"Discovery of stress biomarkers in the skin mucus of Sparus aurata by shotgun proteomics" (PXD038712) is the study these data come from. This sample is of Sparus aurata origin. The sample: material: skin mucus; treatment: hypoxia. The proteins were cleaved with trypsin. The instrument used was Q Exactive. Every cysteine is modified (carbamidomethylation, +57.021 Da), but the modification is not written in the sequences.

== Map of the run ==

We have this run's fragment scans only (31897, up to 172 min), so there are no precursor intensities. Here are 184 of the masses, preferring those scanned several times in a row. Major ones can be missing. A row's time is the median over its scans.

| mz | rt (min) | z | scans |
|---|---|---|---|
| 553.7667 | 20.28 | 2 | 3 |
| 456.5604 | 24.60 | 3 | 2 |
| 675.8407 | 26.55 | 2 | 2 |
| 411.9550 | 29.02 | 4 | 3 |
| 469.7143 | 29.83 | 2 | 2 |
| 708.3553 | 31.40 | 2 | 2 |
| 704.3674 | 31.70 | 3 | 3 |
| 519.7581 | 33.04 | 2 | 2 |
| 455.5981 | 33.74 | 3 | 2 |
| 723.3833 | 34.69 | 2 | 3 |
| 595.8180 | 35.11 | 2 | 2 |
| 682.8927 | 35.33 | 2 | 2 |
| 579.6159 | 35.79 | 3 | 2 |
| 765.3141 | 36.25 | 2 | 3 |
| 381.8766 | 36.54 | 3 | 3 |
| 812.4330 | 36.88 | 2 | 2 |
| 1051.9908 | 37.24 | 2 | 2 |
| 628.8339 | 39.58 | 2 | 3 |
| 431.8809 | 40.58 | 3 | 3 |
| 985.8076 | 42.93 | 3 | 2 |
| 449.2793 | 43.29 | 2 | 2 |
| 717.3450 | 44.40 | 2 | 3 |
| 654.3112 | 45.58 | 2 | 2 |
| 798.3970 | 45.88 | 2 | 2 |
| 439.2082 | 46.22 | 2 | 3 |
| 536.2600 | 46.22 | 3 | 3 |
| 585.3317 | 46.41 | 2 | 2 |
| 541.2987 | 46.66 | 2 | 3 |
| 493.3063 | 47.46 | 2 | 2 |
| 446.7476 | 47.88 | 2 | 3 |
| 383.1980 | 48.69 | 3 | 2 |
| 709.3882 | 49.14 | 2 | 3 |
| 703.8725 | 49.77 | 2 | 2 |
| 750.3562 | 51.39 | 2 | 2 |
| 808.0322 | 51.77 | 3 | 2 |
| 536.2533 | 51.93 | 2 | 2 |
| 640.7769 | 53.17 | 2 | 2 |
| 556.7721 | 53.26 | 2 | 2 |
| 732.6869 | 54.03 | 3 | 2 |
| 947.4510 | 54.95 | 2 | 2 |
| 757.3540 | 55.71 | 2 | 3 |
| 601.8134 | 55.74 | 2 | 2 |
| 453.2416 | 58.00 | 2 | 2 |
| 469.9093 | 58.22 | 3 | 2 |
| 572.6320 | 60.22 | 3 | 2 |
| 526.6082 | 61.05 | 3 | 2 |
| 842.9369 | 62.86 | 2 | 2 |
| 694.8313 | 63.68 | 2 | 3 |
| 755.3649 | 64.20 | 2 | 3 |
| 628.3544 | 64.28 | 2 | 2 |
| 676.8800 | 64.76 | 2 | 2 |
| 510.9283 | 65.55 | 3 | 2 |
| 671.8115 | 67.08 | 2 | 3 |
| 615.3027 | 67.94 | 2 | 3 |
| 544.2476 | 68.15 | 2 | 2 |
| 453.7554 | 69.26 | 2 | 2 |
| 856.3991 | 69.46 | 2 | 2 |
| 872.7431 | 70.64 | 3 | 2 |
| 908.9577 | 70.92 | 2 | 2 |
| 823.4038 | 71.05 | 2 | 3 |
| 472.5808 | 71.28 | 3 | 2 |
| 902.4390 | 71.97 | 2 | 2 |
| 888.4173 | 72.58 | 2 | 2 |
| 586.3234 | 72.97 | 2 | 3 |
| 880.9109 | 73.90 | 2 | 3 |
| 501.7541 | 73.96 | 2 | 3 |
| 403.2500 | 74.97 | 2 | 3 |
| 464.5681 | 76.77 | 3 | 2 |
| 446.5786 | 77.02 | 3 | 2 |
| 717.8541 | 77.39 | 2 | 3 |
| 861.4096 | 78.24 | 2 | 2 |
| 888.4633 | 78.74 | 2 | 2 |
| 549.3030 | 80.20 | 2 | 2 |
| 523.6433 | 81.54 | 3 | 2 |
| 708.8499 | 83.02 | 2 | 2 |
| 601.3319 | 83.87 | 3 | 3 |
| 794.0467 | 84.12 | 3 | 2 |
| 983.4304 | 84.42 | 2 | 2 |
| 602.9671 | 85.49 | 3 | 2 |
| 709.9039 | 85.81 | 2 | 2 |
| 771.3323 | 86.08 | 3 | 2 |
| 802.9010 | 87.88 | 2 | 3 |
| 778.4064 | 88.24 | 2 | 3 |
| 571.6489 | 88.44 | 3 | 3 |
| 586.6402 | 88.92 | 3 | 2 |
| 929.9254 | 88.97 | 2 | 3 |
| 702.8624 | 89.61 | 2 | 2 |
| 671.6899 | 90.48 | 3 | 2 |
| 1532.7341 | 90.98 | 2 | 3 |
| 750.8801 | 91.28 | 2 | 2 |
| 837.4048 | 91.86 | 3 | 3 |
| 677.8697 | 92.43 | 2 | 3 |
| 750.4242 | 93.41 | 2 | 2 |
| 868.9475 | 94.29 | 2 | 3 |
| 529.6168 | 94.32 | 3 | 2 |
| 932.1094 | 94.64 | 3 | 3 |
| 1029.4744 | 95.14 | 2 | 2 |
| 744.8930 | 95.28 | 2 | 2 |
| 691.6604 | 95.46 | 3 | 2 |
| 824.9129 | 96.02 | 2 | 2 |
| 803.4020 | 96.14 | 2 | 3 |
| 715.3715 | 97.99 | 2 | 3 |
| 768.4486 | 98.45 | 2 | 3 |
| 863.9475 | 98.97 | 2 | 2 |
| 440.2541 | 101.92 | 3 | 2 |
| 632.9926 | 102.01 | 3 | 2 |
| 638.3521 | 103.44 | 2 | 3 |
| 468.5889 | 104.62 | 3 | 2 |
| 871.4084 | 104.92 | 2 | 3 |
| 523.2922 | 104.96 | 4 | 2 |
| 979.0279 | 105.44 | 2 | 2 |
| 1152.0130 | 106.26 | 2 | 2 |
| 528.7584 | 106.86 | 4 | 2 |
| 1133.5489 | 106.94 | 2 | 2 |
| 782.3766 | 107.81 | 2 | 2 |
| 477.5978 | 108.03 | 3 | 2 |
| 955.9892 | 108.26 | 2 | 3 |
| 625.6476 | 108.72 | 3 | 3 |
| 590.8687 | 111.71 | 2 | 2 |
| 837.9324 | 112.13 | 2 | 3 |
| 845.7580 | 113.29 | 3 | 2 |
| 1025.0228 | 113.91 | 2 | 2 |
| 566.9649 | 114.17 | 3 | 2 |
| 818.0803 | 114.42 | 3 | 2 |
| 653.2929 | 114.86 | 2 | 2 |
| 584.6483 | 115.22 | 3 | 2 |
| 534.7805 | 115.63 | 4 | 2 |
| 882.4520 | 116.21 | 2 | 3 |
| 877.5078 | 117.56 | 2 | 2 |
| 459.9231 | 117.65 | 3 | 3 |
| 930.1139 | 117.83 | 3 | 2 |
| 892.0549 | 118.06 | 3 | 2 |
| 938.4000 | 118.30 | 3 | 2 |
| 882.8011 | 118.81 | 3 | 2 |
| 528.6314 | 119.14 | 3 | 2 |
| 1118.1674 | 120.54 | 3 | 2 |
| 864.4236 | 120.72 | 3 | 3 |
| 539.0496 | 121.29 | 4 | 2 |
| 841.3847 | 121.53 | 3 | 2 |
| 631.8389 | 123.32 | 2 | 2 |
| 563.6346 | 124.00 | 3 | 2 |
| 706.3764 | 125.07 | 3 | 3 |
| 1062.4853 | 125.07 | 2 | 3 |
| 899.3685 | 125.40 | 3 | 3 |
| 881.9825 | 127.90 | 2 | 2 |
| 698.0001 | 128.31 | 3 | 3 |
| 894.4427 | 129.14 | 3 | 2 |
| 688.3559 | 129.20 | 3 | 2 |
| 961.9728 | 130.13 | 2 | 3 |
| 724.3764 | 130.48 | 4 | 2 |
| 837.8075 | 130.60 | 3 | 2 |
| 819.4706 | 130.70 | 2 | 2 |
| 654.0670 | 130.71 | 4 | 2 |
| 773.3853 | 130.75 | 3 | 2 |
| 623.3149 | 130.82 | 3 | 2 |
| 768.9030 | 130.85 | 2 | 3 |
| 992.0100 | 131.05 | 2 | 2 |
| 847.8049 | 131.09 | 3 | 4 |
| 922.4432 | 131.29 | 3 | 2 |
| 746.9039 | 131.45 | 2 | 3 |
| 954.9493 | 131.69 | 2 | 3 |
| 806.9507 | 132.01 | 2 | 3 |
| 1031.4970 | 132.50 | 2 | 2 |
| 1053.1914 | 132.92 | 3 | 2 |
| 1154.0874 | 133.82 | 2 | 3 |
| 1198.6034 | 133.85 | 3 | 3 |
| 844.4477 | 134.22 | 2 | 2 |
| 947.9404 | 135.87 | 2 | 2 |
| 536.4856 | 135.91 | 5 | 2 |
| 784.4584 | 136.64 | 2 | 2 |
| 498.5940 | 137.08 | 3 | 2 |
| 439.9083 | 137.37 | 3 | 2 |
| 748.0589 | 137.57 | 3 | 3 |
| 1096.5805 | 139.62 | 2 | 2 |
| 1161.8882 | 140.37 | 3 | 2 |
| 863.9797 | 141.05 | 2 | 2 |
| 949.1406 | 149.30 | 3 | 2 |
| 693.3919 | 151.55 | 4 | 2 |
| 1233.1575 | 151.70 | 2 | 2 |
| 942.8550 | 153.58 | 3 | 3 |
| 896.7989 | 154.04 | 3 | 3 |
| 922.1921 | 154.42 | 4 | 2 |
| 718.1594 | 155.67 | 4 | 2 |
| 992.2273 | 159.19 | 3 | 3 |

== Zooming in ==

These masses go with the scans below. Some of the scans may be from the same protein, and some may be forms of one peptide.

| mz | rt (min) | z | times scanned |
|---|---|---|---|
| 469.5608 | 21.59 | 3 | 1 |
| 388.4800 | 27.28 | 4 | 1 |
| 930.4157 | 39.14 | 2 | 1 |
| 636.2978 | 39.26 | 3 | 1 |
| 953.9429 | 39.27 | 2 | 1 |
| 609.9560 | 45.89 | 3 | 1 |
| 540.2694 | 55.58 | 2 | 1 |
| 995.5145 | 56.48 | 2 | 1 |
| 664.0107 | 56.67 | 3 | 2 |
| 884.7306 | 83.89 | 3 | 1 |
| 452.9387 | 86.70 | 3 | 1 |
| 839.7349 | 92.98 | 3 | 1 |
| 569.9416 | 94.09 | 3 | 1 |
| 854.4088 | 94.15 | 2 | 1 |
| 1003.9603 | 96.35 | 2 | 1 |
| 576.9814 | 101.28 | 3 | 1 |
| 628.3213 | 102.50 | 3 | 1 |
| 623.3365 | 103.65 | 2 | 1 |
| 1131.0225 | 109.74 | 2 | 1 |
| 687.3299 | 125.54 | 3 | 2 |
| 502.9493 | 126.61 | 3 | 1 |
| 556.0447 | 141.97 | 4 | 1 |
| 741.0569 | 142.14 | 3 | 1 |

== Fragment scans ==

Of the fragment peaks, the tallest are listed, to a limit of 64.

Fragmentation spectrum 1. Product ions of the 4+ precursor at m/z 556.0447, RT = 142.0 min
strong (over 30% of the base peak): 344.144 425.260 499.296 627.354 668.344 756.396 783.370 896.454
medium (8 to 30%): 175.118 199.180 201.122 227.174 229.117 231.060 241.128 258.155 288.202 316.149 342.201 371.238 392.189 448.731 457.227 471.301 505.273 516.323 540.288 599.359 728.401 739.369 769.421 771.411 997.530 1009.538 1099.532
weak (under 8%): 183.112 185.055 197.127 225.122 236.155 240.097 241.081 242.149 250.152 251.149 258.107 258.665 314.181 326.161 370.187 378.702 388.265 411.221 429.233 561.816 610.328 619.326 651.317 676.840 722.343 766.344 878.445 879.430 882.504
Labelled peaks: 175.12 y1+ +R, 288.20 y2+ +L, 425.26 y3+ +H, 540.29 y4+ +D, 668.34 y5+ +Q, 783.37 y6+ +D, 392.19 y6++, 896.45 y7+ +L, 448.73 y7++, 1009.54 y8+ +I, 505.27 y8++, 561.82 y9++ +L, 619.33 y10++ +D, 676.84 y11++ +D, 258.16 b2+ +TR, 371.24 b3+ +L, 499.30 b4+ +Q, 250.15 b4++, 627.35 b5+ +Q, 314.18 b5++, 756.40 b6+ +E, 378.70 b6++, 1099.53 b9+ +LDD, 651.32 y5-NH3+, 326.16 y5-NH3++, 766.34 y6-NH3+, 878.45 y7-H2O+, 879.43 y7-NH3+, 241.13 b2-NH3+, 610.33 b5-NH3+, 739.37 b6-NH3+, 370.19 b6-NH3++, 471.30 a4+, 599.36 a5+, 728.40 a6+, 199.18 int. LI-CO, 201.12 int. LD-CO, 227.17 int. LI, 229.12 int. LD, 231.06 int. DD, 240.10 int. QE-H2O, 242.15 int. LQ, 251.15 int. HL, 258.11 int. QE, 342.20 int. DLI, 344.14 int. LDD, 457.23 int. LDDL
Leading candidate: TRLQQELDDLILDQDHLR
How sure: 99%
Also possible: none close
Protein: Myosin-9 (MYH9, A0A671YFK1)

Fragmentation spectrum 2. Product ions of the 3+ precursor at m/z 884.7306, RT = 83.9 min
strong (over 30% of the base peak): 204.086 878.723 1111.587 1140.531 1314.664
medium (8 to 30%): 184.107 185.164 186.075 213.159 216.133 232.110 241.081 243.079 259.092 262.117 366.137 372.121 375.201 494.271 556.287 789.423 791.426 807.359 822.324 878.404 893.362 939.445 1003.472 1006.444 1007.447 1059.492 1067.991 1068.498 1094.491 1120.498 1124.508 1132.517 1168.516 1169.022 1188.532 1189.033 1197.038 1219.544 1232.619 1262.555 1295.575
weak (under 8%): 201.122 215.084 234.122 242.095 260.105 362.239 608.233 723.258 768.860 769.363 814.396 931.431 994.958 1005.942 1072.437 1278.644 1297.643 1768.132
Labelled peaks: 362.24 y3+ +SKK, 878.40 y7+, 1007.45 y8+ +E, 768.86 y12++, 939.45 y15++ +NNL, 1003.47 y16++ +Q, 1067.99 y17++ +E, 1132.52 y18++ +E, 1197.04 y19++ +E, 1262.56 y20++ +M, 260.11 b2+ +QM, 994.96 y16-NH3++, 1188.53 y19-NH3++, 242.10 b2-H2O+, 243.08 b2-NH3+, 372.12 b3-NH3+, 1072.44 b17-H2O++, 232.11 a2+, 878.72 prec-H2O+++, 769.36 y12++ iso1, 1068.50 y17++ iso1, 1189.03 y19-NH3++ iso1
Leading candidate: QMEEEQNNLREMLEEEEESKK
How sure: 99%
Also possible: none close
Protein: Myosin-9 (MYH9, A0A671YFK1)

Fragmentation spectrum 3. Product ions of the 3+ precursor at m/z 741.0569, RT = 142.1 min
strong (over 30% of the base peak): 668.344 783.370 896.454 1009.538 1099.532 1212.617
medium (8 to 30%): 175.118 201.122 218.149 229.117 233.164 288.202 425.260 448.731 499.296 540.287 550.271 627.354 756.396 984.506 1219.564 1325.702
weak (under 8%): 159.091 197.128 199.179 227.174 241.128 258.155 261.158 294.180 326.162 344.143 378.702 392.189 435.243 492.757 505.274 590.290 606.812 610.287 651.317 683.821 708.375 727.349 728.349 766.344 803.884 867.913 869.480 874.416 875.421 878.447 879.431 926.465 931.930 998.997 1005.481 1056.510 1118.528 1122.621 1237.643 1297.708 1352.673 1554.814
The same neutral mass as scan 1, at another charge and at about the same time. The peaks in common include that scan's y4+, y5+, y6+, y6++, y7+, y7++, y8+ and y8++.
Labelled peaks: 175.12 y1+ +R, 288.20 y2+ +L, 425.26 y3+ +H, 540.29 y4+ +D, 668.34 y5+ +Q, 783.37 y6+ +D, 392.19 y6++, 896.45 y7+ +L, 448.73 y7++, 1009.54 y8+ +I, 505.27 y8++, 1122.62 y9+ +L, 1237.64 y10+ +D, 1352.67 y11+ +D, 258.16 b2+ +TR, 499.30 b4+ +LQ, 627.35 b5+ +Q, 756.40 b6+ +E, 378.70 b6++, 869.48 b7+ +L, 435.24 b7++, 984.51 b8+ +D, 492.76 b8++, 1099.53 b9+ +D, 550.27 b9++, 1212.62 b10+ +L, 606.81 b10++, 1325.70 b11+ +I, 651.32 y5-NH3+, 326.16 y5-NH3++, 766.34 y6-NH3+, 878.45 y7-H2O+, 879.43 y7-NH3+, 241.13 b2-NH3+, 1297.71 a11+, 199.18 int. LI-CO, 201.12 int. LD-CO, 227.17 int. LI, 229.12 int. LD, 344.14 int. LDD
Leading candidate: TRLQQELDDLILDQDHLR
How sure: 99%
Also possible: none close
Protein: Myosin-9 (MYH9, A0A671YFK1)

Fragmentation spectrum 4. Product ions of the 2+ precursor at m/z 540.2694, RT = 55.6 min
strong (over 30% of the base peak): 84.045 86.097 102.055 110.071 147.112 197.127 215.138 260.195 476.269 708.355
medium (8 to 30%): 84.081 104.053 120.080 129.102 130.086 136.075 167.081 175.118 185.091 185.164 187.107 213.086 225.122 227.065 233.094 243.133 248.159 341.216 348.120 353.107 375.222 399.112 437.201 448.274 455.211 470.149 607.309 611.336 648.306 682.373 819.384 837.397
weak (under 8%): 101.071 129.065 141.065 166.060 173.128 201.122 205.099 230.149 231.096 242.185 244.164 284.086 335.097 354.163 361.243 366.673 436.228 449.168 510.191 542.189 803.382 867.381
Labelled peaks: 147.11 y1+ +K, 260.20 y2+ +L, 375.22 y3+ +D, 476.27 y4+ +T, 607.31 y5+ +M, 708.36 y6+ +T, 837.40 y7+ +E, 243.13 b2+ +EL, 129.10 y1-H2O+, 130.09 y1-NH3+, 242.19 y2-H2O+, 819.38 y7-H2O+, 225.12 b2-H2O+, 354.16 b3-H2O+, 455.21 b4-H2O+, 102.06 a1+, 215.14 a2+, 205.10 int. TM-CO, 213.09 int. ET-H2O, 231.10 int. ET, 233.09 int. TM, 348.12 int. MTD, 449.17 int. TMTD, 84.05 imm(E-H2O), 84.08 imm(K-NH3), 86.10 imm(L/I), 104.05 imm(M)
Leading candidate: ELETMTDLK
How sure: 99%
Also possible: none close
Protein: Myosin-9 (MYH9, A0A671YFK1)

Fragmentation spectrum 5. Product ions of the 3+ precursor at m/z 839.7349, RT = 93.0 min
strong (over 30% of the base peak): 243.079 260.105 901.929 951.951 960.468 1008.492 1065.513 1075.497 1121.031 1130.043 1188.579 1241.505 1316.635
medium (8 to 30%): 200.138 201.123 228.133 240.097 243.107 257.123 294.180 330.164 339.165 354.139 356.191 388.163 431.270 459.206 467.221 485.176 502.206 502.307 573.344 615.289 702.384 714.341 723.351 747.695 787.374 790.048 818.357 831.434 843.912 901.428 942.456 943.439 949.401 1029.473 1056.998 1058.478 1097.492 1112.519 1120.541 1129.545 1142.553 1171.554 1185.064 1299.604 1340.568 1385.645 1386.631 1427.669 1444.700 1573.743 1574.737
Labelled peaks: 431.27 y3+ +RQK, 502.31 y4+ +A, 573.34 y5+ +A, 702.38 y6+ +E, 831.43 y7+ +E, 960.47 y8+ +E, 1075.50 y9+ +D, 1188.58 y10+ +L, 1316.64 y11+ +Q, 1444.70 y12+ +Q, 1573.74 y13+ +E, 787.37 y13++, 843.91 y14++ +L, 901.43 y15++ +D, 951.95 y16++ +T, 1008.49 y17++ +I, 1065.51 y18++ +N, 1129.55 y19++ +Q, 260.11 b2+ +MQ, 388.16 b3+ +Q, 502.21 b4+ +N, 615.29 b5+ +I, 942.46 y8-H2O+, 943.44 y8-NH3+, 1058.48 y9-NH3+, 1171.55 y10-NH3+, 1299.60 y11-NH3+, 1427.67 y12-NH3+, 714.34 y12-NH3++, 1057.00 y18-NH3++, 1120.54 y19-H2O++, 1121.03 y19-NH3++, 1185.06 y20-NH3++, 243.08 b2-NH3+, 485.18 b4-NH3+, 200.14 int. NI-CO, 228.13 int. NI, 243.11 int. QN, 257.12 int. QQ, 330.16 int. ITD, 356.19 int. QNI, 459.21 int. TDLE, 901.93 y15++ iso1, 1130.04 y19++ iso1, 1574.74 y13+ iso1
Leading candidate: MQQNITDLEQQLDEEEAARQK
How sure: 99%
Also possible: none close
Protein: Myosin-9 (MYH9, A0A671YFK1)

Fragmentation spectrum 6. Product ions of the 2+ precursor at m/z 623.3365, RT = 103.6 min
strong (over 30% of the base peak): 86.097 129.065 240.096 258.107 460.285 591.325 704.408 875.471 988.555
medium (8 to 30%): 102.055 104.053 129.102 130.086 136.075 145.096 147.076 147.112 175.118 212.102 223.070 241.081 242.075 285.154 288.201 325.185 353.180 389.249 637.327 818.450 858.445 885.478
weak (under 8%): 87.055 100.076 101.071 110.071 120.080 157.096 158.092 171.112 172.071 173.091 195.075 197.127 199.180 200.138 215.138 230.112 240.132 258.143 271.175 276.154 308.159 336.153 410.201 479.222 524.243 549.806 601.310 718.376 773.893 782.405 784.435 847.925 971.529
Labelled peaks: 175.12 y1+ +R, 288.20 y2+ +L, 389.25 y3+ +T, 460.29 y4+ +A, 591.33 y5+ +M, 704.41 y6+ +L, 818.45 y7+ +N, 875.47 y8+ +G, 988.56 y9+ +L, 258.11 b2+ +EQ, 158.09 y1-NH3+, 271.18 y2-NH3+, 858.45 y8-NH3+, 971.53 y9-NH3+, 549.81 y10-H2O++, 240.10 b2-H2O+, 241.08 b2-NH3+, 353.18 b3-H2O+, 410.20 b4-H2O+, 524.24 b5-H2O+, 637.33 b6-H2O+, 102.06 a1+, 230.11 a2+, 145.10 int. AT-CO, 171.11 int. LG, 172.07 int. GN, 173.09 int. AT, 197.13 int. TL-H2O, 215.14 int. TL, 285.15 int. LGN, 86.10 imm(L/I), 87.06 imm(N), 101.07 imm(Q), 104.05 imm(M)
Leading candidate: EQLGNLMATLR
How sure: 99%
Also possible: none close
Protein: Myosin-9 (MYH9, A0A671YFK1)

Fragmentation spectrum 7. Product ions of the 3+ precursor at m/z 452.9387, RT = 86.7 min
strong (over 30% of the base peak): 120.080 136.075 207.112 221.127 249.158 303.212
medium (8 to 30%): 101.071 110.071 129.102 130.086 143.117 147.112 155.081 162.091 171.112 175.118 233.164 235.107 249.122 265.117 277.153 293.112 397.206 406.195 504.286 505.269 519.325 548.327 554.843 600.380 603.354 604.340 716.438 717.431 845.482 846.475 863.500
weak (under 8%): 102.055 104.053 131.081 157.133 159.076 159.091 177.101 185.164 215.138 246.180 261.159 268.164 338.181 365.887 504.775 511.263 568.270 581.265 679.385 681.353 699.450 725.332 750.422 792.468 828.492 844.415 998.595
Labelled peaks: 147.11 y1+ +K, 600.38 y5+, 699.45 y6+ +V, 828.49 y7+ +E, 998.60 y9+ +GI, 548.33 y10++ +P, 365.89 y10+++, 261.16 b2+ +LF, 129.10 y1-H2O+, 130.09 y1-NH3+, 233.16 a2+, 268.16 int. PGI, 397.21 int. PGIE, 102.06 imm(E), 120.08 imm(F)
Leading candidate: LFPGIEVTVRPK at M+1
How sure: 85%
Also possible: TFAPGRPLSALVK, probability 10%
More than one peptide fits the precursor and some of the fragments.
Protein: Ribonuclease (RNASEH2A, A0A671YHT2)

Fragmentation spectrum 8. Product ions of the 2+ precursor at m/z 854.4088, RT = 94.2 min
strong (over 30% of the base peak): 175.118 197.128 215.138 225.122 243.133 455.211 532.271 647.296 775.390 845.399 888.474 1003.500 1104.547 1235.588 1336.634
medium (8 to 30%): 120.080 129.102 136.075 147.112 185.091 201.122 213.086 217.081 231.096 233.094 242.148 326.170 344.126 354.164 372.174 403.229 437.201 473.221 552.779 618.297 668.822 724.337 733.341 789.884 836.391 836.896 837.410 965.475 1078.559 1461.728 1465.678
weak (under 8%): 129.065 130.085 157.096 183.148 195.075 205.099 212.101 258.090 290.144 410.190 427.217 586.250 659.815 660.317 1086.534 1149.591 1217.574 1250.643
Relative to scan 4, this peptide measures about 628.28 Da heavier. Recurring here: that scan's b2+. Shifted by that mass: that scan's y1+ to 775.39 (y6+ here), y2+ to 888.47 (y7+ here), y3+ to 1003.50 (y8+ here), y4+ to 1104.55 (y9+ here), y5+ to 1235.59 (y10+ here).
Labelled peaks: 175.12 y1+ +R, 290.14 y2+ +D, 403.23 y3+ +L, 532.27 y4+ +E, 647.30 y5+ +D, 775.39 y6+ +K, 888.47 y7+ +L, 1003.50 y8+ +D, 1104.55 y9+ +T, 552.78 y9++, 1235.59 y10+ +M, 618.30 y10++, 1336.63 y11+ +T, 668.82 y11++, 1465.68 y12+ +E, 733.34 y12++, 789.88 y13++ +L, 243.13 b2+ +EL, 372.17 b3+ +E, 473.22 b4+ +T, 1086.53 y9-H2O+, 1217.57 y10-H2O+, 659.82 y11-H2O++, 724.34 y12-H2O++, 225.12 b2-H2O+, 354.16 b3-H2O+, 455.21 b4-H2O+, 586.25 b5-H2O+, 215.14 a2+, 845.40 prec-H2O++, 205.10 int. TM-CO, 213.09 int. ET-H2O, 231.10 int. ET, 233.09 int. TM, 660.32 y11-H2O++ iso1
Leading candidate: ELETMTDLKDELDR
How sure: 99%
Also possible: none close
Protein: Myosin-9 (MYH9, A0A671YFK1)
Probably co-isolated: SELQTALQYTQQAAR, 2+, precursor 854.44. Ions: 217.08 b2+, 965.48 y8+, 1078.56 y9+, 1149.59 y10+, 1250.64 y11+

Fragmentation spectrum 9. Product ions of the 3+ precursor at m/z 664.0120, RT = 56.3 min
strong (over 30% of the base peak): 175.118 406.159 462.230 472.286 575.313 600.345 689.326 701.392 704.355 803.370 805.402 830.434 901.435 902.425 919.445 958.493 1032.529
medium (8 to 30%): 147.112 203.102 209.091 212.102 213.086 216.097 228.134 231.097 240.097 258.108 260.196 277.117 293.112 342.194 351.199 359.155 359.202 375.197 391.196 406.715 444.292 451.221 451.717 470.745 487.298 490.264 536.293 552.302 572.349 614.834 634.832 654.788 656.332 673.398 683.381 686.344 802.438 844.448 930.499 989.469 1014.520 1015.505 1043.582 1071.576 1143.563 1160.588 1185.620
Labelled peaks: 175.12 y1+ +R, 375.20 y3+ +AE, 462.23 y4+ +S, 575.31 y5+ +L, 704.36 y6+ +E, 805.40 y7+ +T, 919.45 y8+ +N, 1032.53 y9+ +L, 1160.59 y10+ +Q, 359.20 b3+ +RTT, 472.29 b4+ +L, 600.35 b5+ +Q, 701.39 b6+ +T, 351.20 b6++, 830.43 b7+ +E, 958.49 b8+ +Q, 1071.58 b9+ +L, 536.29 b9++, 1185.62 b10+ +N, 686.34 y6-H2O+, 901.44 y8-H2O+, 902.43 y8-NH3+, 451.22 y8-H2O++, 451.72 y8-NH3++, 1014.52 y9-H2O+, 1015.51 y9-NH3+, 1143.56 y10-NH3+, 228.13 b4-NH3++, 683.38 b6-H2O+, 342.19 b6-H2O++, 406.72 b7-H2O++, 470.75 b8-H2O++, 634.83 b11-H2O++, 444.29 a4+, 572.35 a5+, 673.40 a6+, 802.44 a7+, 930.50 a8+, 1043.58 a9+, 203.10 int. TT, 213.09 int. TE-H2O, 216.10 int. NT, 231.10 int. TE, 240.10 int. EQ-H2O, 258.11 int. EQ, 359.16 int. QTE
Leading candidate: RTTLQTEQLNTELSAER
How sure: 99%
Also possible: none close
Protein: Myosin-9 (MYH9, A0A671YFK1)

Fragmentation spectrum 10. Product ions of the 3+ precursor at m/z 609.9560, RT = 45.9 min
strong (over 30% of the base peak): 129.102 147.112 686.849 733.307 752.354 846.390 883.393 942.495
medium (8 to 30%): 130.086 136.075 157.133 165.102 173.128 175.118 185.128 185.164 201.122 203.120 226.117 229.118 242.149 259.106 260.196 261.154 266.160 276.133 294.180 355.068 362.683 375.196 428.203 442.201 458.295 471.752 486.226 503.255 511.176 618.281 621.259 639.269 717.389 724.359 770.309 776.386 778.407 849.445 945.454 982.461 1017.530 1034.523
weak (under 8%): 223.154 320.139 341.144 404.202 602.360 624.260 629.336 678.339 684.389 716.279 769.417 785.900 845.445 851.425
Labelled peaks: 147.11 y1+ +K, 261.15 y2+ +N, 375.20 y3+ +N, 503.26 y4+ +Q, 618.28 y5+ +D, 733.31 y6+ +D, 846.39 y7+ +L, 945.45 y8+ +V, 266.16 b2+ +KH, 639.27 b5+ +EED, 320.14 b5++, 752.35 b6+ +I, 883.39 b7+ +M, 442.20 b7++, 982.46 b8+ +V, 129.10 y1-H2O+, 130.09 y1-NH3+, 486.23 y4-NH3+, 716.28 y6-NH3+, 621.26 b5-H2O+, 724.36 a6+, 201.12 int. DI-CO, 229.12 int. DI, 511.18 int. HEED
Leading candidate: KHEEDIMVLDDQNNK
How sure: 99%
Also possible: none close
Protein: Myosin-9 (MYH9, A0A671YFK1)
Probably co-isolated: FQPQDVQVTR, 2+, precursor 609.32. Ions: 175.12 y1+, 276.13 b2+, 602.36 y5+, 717.39 y6+, 845.45 y7+, 942.50 y8+

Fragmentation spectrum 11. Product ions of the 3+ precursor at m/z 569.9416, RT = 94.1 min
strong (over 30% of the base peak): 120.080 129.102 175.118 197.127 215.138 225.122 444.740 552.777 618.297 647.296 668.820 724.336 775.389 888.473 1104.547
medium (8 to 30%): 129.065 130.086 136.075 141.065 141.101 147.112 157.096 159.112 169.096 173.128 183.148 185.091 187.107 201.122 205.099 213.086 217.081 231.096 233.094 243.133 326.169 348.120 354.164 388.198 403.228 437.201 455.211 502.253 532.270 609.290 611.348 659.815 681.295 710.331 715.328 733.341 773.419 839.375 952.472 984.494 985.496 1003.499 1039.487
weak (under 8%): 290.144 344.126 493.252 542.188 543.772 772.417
Same neutral mass as scan 8, at another charge and at about the same time. Recurring here: that scan's y6+, y7+, y8+, y9+, y9++, y10++, y11++ and y12++.
Labelled peaks: 175.12 y1+ +R, 290.14 y2+ +D, 403.23 y3+ +L, 532.27 y4+ +E, 647.30 y5+ +D, 775.39 y6+ +K, 388.20 y6++, 888.47 y7+ +L, 444.74 y7++, 1003.50 y8+ +D, 502.25 y8++, 1104.55 y9+ +T, 552.78 y9++, 618.30 y10++ +M, 668.82 y11++ +T, 733.34 y12++ +E, 243.13 b2+ +EL, 985.50 y8-H2O+, 493.25 y8-H2O++, 543.77 y9-H2O++, 609.29 y10-H2O++, 659.82 y11-H2O++, 724.34 y12-H2O++, 225.12 b2-H2O+, 354.16 b3-H2O+, 455.21 b4-H2O+, 215.14 a2+, 205.10 int. TM-CO, 213.09 int. ET-H2O, 217.08 int. TD, 231.10 int. ET, 233.09 int. TM, 348.12 int. MTD
Leading candidate: ELETMTDLKDELDR
How sure: 99%
Also possible: none close
Protein: Myosin-9 (MYH9, A0A671YFK1)

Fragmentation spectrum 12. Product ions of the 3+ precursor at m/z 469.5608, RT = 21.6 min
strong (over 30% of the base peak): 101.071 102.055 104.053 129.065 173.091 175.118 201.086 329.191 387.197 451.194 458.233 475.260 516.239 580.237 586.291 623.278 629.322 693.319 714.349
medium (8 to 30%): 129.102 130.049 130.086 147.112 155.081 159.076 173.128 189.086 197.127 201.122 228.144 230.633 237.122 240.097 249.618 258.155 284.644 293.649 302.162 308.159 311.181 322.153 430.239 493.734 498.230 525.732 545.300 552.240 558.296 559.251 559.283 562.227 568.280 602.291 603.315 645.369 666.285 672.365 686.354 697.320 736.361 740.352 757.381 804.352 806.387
Labelled peaks: 175.12 y1+ +R, 322.15 y2+ +M(+15.99), 451.19 y3+ +E, 580.24 y4+ +E, 693.32 y5+ +L, 228.14 b2+ +RA, 329.19 b3+ +T, 458.23 b4+ +E, 586.29 b5+ +Q, 293.65 b5++, 714.35 b6+ +Q, 258.16 y2-CH4SO+, 387.20 y3-CH4SO+, 516.24 y4-CH4SO+, 562.23 y4-H2O+, 629.32 y5-CH4SO+, 757.38 y6-CH4SO+, 804.35 y6-NH3+, 311.18 b3-H2O+, 568.28 b5-H2O+, 284.64 b5-H2O++, 697.32 b6-NH3+, 430.24 a4+, 558.30 a5+, 686.35 a6+, 101.07 imm(Q), 102.06 imm(E), 104.05 imm(M)
Leading candidate: RATEQQLEEM(+15.99)R
How sure: 99%
Also possible: none close
Protein: Myosin-9 (MYH9, A0A671YFK1)

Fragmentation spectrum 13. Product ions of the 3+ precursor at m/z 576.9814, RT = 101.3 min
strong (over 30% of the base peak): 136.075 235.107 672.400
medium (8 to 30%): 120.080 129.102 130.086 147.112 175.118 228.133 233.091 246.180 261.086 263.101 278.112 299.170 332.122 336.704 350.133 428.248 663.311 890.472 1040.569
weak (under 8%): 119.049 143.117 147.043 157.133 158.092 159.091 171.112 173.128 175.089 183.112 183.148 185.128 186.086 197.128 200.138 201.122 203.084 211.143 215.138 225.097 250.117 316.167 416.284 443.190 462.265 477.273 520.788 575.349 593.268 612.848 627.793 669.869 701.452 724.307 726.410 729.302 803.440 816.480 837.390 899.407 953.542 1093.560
Labelled peaks: 147.11 y1+ +K, 246.18 y2+ +V, 416.28 y4+ +GL, 701.45 y7+ +TAI, 816.48 y8+ +D, 953.54 y9+ +H, 477.27 y9++, 1040.57 y10+ +S, 520.79 y10++, 612.85 y12++ +AL, 669.87 y13++ +N, 726.41 y14++ +L, 278.11 b2+ +YN, 129.10 y1-H2O+, 130.09 y1-NH3+, 261.09 b2-NH3+, 250.12 a2+, 299.17 int. LNA, 136.08 imm(Y)
Leading candidate: YNLNALSHDTAIGLVK
How sure: 99%
Also possible: none close
Protein: Ribonuclease (RNASEH2A, A0A671YHT2)

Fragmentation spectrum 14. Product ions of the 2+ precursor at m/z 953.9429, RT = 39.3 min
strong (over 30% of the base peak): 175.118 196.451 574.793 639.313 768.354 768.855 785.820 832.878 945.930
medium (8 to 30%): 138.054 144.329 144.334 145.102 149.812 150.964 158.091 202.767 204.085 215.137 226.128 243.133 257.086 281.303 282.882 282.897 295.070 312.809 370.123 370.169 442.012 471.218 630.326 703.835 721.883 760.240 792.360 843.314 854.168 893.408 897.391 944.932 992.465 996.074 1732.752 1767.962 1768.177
Labelled peaks: 175.12 y1+ +R, 792.36 y6+, 893.41 y7+ +T, 992.47 y8+ +V, 574.79 y9++ +R, 639.31 y10++ +E, 703.84 y11++ +E, 768.35 y12++ +E, 832.88 y13++ +E, 897.39 y14++ +E, 243.13 b2+ +LE, 1732.75 b14+, 158.09 y1-NH3+, 215.14 a2+, 944.93 prec-H2O++, 768.86 y12++ iso1
Leading candidate: LEEEEERVTQMQTER
How sure: 99%
Also possible: none close
Protein: Myosin-9 (MYH9, A0A671YFK1)

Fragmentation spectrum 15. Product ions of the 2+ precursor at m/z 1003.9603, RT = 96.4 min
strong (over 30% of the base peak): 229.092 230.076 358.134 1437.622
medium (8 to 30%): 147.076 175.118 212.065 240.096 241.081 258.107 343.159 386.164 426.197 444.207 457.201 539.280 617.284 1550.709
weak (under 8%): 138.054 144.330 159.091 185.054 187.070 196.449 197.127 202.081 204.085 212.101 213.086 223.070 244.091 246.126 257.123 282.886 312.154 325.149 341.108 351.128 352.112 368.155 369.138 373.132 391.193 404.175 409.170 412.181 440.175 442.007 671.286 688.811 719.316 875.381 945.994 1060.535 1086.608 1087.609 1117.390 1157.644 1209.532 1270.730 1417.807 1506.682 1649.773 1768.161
Labelled peaks: 175.12 y1+ +R, 391.19 y3+ +SE, 617.28 y5+ +PE, 1209.53 y10+, 1437.62 y12+ +PM, 719.32 y12++, 1550.71 y13+ +I, 1649.77 y14+ +V, 229.09 b2+ +NN, 358.13 b3+ +E, 457.20 b4+ +V, 212.07 b2-NH3+, 341.11 b3-NH3+, 440.18 b4-NH3+, 244.09 int. NE, 325.15 int. NEV-H2O, 343.16 int. NEV
Leading candidate: NNEVIPMTNEFTPESER
How sure: 99%
Also possible: none close
Protein: Protein phosphatase, Mg2+/Mn2+ dependent, 1J (ppm1j, A0A671YT47)

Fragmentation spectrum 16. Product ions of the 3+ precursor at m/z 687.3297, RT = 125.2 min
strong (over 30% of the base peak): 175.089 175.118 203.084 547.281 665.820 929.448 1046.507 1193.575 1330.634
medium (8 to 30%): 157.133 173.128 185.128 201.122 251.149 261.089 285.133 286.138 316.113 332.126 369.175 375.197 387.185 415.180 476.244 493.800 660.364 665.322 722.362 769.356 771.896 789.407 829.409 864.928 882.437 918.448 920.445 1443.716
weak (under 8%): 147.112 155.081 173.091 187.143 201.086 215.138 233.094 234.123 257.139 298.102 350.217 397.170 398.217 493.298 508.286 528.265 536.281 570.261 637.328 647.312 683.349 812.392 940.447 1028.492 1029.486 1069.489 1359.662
Labelled peaks: 175.12 y1+ +R, 375.20 y3+ +AE, 476.24 y4+ +T, 547.28 y5+ +A, 660.36 y6+ +L, 789.41 y7+ +E, 918.45 y8+ +E, 1046.51 y9+ +Q, 1193.58 y10+ +F, 1330.63 y11+ +H, 665.82 y11++, 1443.72 y12+ +L, 722.36 y12++, 771.90 y13++ +V, 829.41 y14++ +D, 864.93 y15++ +A, 929.45 y16++ +E, 203.08 b2+ +AM, 332.13 b3+ +E, 1028.49 y9-H2O+, 1029.49 y9-NH3+, 920.45 y16-H2O++, 175.09 a2+, 155.08 int. AT-H2O, 157.13 int. LA-CO, 173.09 int. AT, 185.13 int. LA, 201.09 int. EA, 233.09 int. ME-CO, 251.15 int. LH, 257.14 int. HF-CO, 261.09 int. ME, 285.13 int. HF, 286.14 int. ADV, 298.10 int. EAD-H2O, 316.11 int. EAD, 350.22 int. VLH, 398.22 int. LHF, 415.18 int. EADV
Leading candidate: AMEADVLHFQEELATAER
How sure: 99%
Also possible: none close
Protein: Myosin-9 (MYH9, A0A671YFK1)

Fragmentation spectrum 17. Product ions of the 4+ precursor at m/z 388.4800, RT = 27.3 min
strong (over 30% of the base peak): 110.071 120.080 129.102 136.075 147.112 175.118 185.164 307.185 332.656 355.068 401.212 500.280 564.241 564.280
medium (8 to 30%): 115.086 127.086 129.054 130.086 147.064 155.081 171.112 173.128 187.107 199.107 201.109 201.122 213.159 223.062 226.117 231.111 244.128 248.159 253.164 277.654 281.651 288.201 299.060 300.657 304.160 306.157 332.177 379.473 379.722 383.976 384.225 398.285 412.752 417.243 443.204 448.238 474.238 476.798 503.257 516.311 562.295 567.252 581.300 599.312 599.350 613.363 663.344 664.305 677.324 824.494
Labelled peaks: 175.12 y1+ +R, 304.16 y2+ +E, 401.21 y3+ +P, 201.11 y3++, 599.31 y5+ +PT, 398.29 b3+ +IRK, 824.49 b7+, 412.75 b7++, 476.80 b8++ +K, 581.30 y5-H2O+, 253.16 b2-NH3+, 127.09 b2-NH3++, 383.98 prec-H2O++++, 384.23 prec-NH3++++
Leading candidate: IRKPTLDKPTPER
How sure: 99%
Also possible: none close
Protein: 3-ketoacyl-CoA reductase (HSD17B12, A0A671XZP5)

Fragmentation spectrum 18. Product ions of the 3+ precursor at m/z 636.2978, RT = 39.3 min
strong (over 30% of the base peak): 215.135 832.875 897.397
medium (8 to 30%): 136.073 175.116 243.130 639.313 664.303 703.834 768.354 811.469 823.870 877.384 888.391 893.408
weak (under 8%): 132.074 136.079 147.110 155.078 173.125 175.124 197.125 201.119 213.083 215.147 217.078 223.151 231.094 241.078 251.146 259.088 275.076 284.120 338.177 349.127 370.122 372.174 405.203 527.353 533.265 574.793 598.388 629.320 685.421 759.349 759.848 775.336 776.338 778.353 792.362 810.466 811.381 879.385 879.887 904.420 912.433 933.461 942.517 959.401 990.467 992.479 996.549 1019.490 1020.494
Same neutral mass as scan 14, in a different charge state and at about the same time. The peaks in common include scan 14's y7+, y8+, y9++, y10++, y11++, y12++, y13++ and y14++.
Labelled peaks: 175.12 y1+ +R, 405.20 y3+ +TE, 533.27 y4+ +Q, 664.30 y5+ +M, 792.36 y6+ +Q, 893.41 y7+ +T, 992.48 y8+ +V, 574.79 y9++ +R, 639.31 y10++ +E, 703.83 y11++ +E, 768.35 y12++ +E, 832.88 y13++ +E, 897.40 y14++ +E, 243.13 b2+ +LE, 372.17 b3+ +E, 775.34 y6-NH3+, 759.35 y12-H2O++, 759.85 y12-NH3++, 823.87 y13-H2O++, 888.39 y14-H2O++, 215.14 a2+, 231.09 int. TE
Leading candidate: LEEEEERVTQMQTER
How sure: 99%
Also possible: none close
Protein: Myosin-9 (MYH9, A0A671YFK1)

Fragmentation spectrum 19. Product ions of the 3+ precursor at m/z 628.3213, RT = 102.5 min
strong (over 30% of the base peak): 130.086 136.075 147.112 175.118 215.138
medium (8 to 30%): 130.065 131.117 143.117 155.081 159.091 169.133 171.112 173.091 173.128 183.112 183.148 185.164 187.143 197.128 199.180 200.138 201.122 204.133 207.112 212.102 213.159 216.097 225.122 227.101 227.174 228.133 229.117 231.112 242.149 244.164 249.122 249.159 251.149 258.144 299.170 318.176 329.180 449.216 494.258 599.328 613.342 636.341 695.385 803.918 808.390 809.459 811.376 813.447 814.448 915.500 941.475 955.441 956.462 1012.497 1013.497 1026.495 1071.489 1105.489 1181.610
Labelled peaks: 147.11 y1+ +K, 204.13 y2+ +G, 318.18 y3+ +N, 449.22 y4+ +M, 811.38 y7+ +SFQ, 803.92 y15++, 130.09 y1-NH3+, 599.33 b5-H2O+, 809.46 b7-H2O+, 249.12 a2+
Leading candidate: EFALRPITSGSFQMNGK
How sure: 90%
Also possible: none close
Protein: Transcription factor ETV6 (etv6, A0A671YL78)

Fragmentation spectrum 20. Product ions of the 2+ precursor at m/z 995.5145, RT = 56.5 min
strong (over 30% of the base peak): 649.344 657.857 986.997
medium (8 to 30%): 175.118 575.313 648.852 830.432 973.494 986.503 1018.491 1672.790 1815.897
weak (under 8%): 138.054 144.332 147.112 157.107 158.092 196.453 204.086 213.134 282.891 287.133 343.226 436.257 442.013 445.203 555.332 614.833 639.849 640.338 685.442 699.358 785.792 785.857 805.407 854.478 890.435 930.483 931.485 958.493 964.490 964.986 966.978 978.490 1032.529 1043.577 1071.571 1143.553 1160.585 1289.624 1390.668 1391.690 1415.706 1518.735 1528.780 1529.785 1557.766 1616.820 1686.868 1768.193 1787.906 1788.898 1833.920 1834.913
The same neutral mass as scan 9, in a different charge state and at about the same time. Recurring here: that scan's b7+, b8+, b9+, y1+, y5+, y7+, y9+ and y10+.
Labelled peaks: 175.12 y1+ +R, 575.31 y5+, 805.41 y7+ +TE, 1032.53 y9+ +LN, 1160.59 y10+ +Q, 1289.62 y11+ +E, 1390.67 y12+ +T, 1518.74 y13+ +Q, 1833.92 y16+ +TTL, 830.43 b7+, 958.49 b8+ +Q, 1071.57 b9+ +L, 1415.71 b12+ +NTE, 1528.78 b13+ +L, 1686.87 b15+ +SA, 1815.90 b16+ +E, 157.11 y1-H2O+, 158.09 y1-NH3+, 287.13 y2-NH3+, 445.20 y4-NH3+, 1143.55 y10-NH3+, 699.36 b12-H2O++, 1043.58 a9+, 1787.91 a16+, 986.50 prec-H2O++, 987.00 prec-NH3++, 1529.79 b13+ iso1, 1788.90 a16+ iso1, 1834.91 y16+ iso1
Leading candidate: RTTLQTEQLNTELSAER
How sure: 99%
Also possible: none close
Protein: Myosin-9 (MYH9, A0A671YFK1)

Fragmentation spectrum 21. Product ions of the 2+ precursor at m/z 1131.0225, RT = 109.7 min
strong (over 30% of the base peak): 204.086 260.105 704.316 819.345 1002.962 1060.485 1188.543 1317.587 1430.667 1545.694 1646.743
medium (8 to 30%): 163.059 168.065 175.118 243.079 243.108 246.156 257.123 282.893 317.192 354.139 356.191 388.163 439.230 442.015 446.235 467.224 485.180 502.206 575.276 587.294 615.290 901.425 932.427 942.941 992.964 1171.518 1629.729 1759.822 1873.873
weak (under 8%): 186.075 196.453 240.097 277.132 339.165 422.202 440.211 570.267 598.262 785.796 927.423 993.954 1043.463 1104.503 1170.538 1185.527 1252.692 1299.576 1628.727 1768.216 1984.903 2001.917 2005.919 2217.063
Against scan 5, this peptide measures about 256.15 Da lighter. Shared peaks include scan 5's b2+, b3+, b4+ and b5+. Shifted by that mass: scan 5's y3+ to 175.12 (y1+ here), y4+ to 246.16 (y2+ here), y5+ to 317.19 (y3+ here), y6+ to 446.24 (y4+ here), y7+ to 575.28 (y5+ here).
Labelled peaks: 175.12 y1+ +R, 246.16 y2+ +A, 317.19 y3+ +A, 446.24 y4+ +E, 575.28 y5+ +E, 704.32 y6+ +E, 819.35 y7+ +D, 932.43 y8+ +L, 1060.49 y9+ +Q, 1188.54 y10+ +Q, 1317.59 y11+ +E, 1430.67 y12+ +L, 1545.69 y13+ +D, 1646.74 y14+ +T, 1759.82 y15+ +I, 1873.87 y16+ +N, 2001.92 y17+ +Q, 260.11 b2+ +MQ, 388.16 b3+ +Q, 502.21 b4+ +N, 615.29 b5+ +I, 1043.46 y9-NH3+, 1170.54 y10-H2O+, 1171.52 y10-NH3+, 1299.58 y11-H2O+, 1628.73 y14-H2O+, 1629.73 y14-NH3+, 1984.90 y17-NH3+, 992.96 y17-NH3++, 243.08 b2-NH3+, 485.18 b4-NH3+, 598.26 b5-NH3+, 927.42 b8-NH3+, 587.29 a5+, 243.11 int. QN, 257.12 int. QQ, 356.19 int. QNI
Leading candidate: MQQNITDLEQQLDEEEAAR
How sure: 99%
Also possible: none close
Protein: Myosin-9 (MYH9, A0A671YFK1)

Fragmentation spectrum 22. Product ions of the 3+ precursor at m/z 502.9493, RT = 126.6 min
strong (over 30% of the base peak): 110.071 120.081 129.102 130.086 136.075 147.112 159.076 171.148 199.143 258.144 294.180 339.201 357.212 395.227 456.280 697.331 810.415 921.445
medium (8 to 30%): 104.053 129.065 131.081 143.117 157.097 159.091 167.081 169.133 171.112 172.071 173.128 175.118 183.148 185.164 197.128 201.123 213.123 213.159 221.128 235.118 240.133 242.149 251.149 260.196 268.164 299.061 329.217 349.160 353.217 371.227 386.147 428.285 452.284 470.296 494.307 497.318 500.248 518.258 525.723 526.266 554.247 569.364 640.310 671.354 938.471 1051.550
Labelled peaks: 147.11 y1+ +K, 294.18 y2+ +F, 395.23 y3+ +T, 526.27 y4+ +M, 640.31 y5+ +N, 697.33 y6+ +G, 810.42 y7+ +L, 938.47 y8+ +Q, 1051.55 y9+ +L, 199.14 b2+ +VV, 357.21 b4+ +SA, 456.28 b5+ +V, 569.36 b6+ +L, 129.10 y1-H2O+, 130.09 y1-NH3+, 921.45 y8-NH3+, 268.16 b3-H2O+, 339.20 b4-H2O+, 171.15 a2+, 329.22 a4+, 428.29 a5+, 131.08 int. SA-CO, 143.12 int. AV-CO, 159.08 int. SA, 171.11 int. AV, 172.07 int. GN, 185.16 int. VL-CO, 213.16 int. VL, 240.13 int. VSA-H2O, 242.15 int. LQ, 258.14 int. VSA, 371.23 int. SAVL, 104.05 imm(M), 120.08 imm(F)
Leading candidate: VVSAVLQLGNMTFK
How sure: 99%
Also possible: none close
Protein: Myosin-9 (MYH9, A0A671YFK1)

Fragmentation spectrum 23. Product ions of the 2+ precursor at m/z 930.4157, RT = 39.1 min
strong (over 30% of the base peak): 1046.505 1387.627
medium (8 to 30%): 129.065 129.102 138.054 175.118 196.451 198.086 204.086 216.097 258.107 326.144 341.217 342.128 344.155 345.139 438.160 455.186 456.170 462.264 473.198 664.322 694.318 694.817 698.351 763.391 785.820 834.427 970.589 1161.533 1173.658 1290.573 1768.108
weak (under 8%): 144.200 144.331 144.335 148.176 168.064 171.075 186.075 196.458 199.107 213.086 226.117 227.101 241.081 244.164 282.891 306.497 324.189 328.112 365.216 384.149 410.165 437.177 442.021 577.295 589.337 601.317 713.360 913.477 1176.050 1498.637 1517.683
Labelled peaks: 175.12 y1+ +R, 462.26 y4+ +STV, 577.30 y5+ +D, 664.32 y6+ +S, 763.39 y7+ +V, 834.43 y8+ +A, 1046.51 y10+ +PD, 1161.53 y11+ +D, 1290.57 y12+ +E, 1387.63 y13+ +P, 694.32 y13++, 129.07 b2+ +GA, 216.10 b3+ +S, 344.16 b4+ +Q, 473.20 b5+ +E, 198.09 b3-H2O+, 326.14 b4-H2O+, 455.19 b5-H2O+, 456.17 b5-NH3+, 199.11 int. EP-CO, 213.09 int. DP, 227.10 int. EP, 258.11 int. QE, 328.11 int. DPD, 342.13 int. PED, 345.14 int. SQE, 694.82 y13++ iso1
Leading candidate: GASQEPEDPDAVSDSTVR
How sure: 99%
Also possible: none close
Protein: Protein phosphatase, Mg2+/Mn2+ dependent, 1J (ppm1j, A0A671YT47)

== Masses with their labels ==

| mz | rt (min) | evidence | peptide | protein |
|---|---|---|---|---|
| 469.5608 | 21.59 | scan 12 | RATEQQLEEM(+15.99)R | MYH9 |
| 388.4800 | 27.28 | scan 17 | IRKPTLDKPTPER | HSD17B12 |
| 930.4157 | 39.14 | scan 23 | GASQEPEDPDAVSDSTVR | ppm1j |
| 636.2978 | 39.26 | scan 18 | LEEEEERVTQMQTER | MYH9 |
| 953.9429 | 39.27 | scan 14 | LEEEEERVTQMQTER | MYH9 |
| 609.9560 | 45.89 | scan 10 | KHEEDIMVLDDQNNK | MYH9 |
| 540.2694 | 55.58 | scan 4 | ELETMTDLK | MYH9 |
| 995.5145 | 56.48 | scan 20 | RTTLQTEQLNTELSAER | MYH9 |
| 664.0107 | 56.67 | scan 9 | RTTLQTEQLNTELSAER | MYH9 |
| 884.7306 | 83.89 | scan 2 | QMEEEQNNLREMLEEEEESKK | MYH9 |
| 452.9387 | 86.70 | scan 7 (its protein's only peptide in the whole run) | LFPGIEVTVRPK at M+1 | RNASEH2A (rests on one peptide) |
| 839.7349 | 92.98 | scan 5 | MQQNITDLEQQLDEEEAARQK | MYH9 |
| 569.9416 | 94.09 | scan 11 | ELETMTDLKDELDR | MYH9 |
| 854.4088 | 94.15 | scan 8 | ELETMTDLKDELDR | MYH9 |
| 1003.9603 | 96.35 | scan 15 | NNEVIPMTNEFTPESER | ppm1j |
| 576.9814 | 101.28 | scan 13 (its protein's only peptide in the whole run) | YNLNALSHDTAIGLVK | RNASEH2A (rests on one peptide) |
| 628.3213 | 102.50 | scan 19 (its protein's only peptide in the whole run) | EFALRPITSGSFQMNGK | etv6 (rests on one peptide) |
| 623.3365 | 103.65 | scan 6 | EQLGNLMATLR | MYH9 |
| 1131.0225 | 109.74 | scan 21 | MQQNITDLEQQLDEEEAAR | MYH9 |
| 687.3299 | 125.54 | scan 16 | AMEADVLHFQEELATAER | MYH9 |
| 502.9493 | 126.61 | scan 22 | VVSAVLQLGNMTFK | MYH9 |
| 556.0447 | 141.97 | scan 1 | TRLQQELDDLILDQDHLR | MYH9 |
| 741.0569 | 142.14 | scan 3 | TRLQQELDDLILDQDHLR | MYH9 |

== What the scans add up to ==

- Scans 1, 2, 3, 4, 5, 6, 8, 9, 10, 11, 12, 14, 16, 18, 20, 21 and 22: 13 peptides of Myosin-9 (MYH9, A0A671YFK1). These scans cover residues 347-360, 656-666, 928-942, 945-965, 979-993, 1337-1357, 1420-1437, 1488-1501, 1532-1542, 1681-1698 and 1758-1774 of its 1960 residues.
- Scans 7 and 13: 2 peptides of Ribonuclease (RNASEH2A, A0A671YHT2). These scans cover residues 112-127 and 157-168 of its 308 residues.
- Scans 15 and 23: 2 peptides of Protein phosphatase, Mg2+/Mn2+ dependent, 1J (ppm1j, A0A671YT47). These scans cover residues 203-220 and 288-304 of its 506 residues.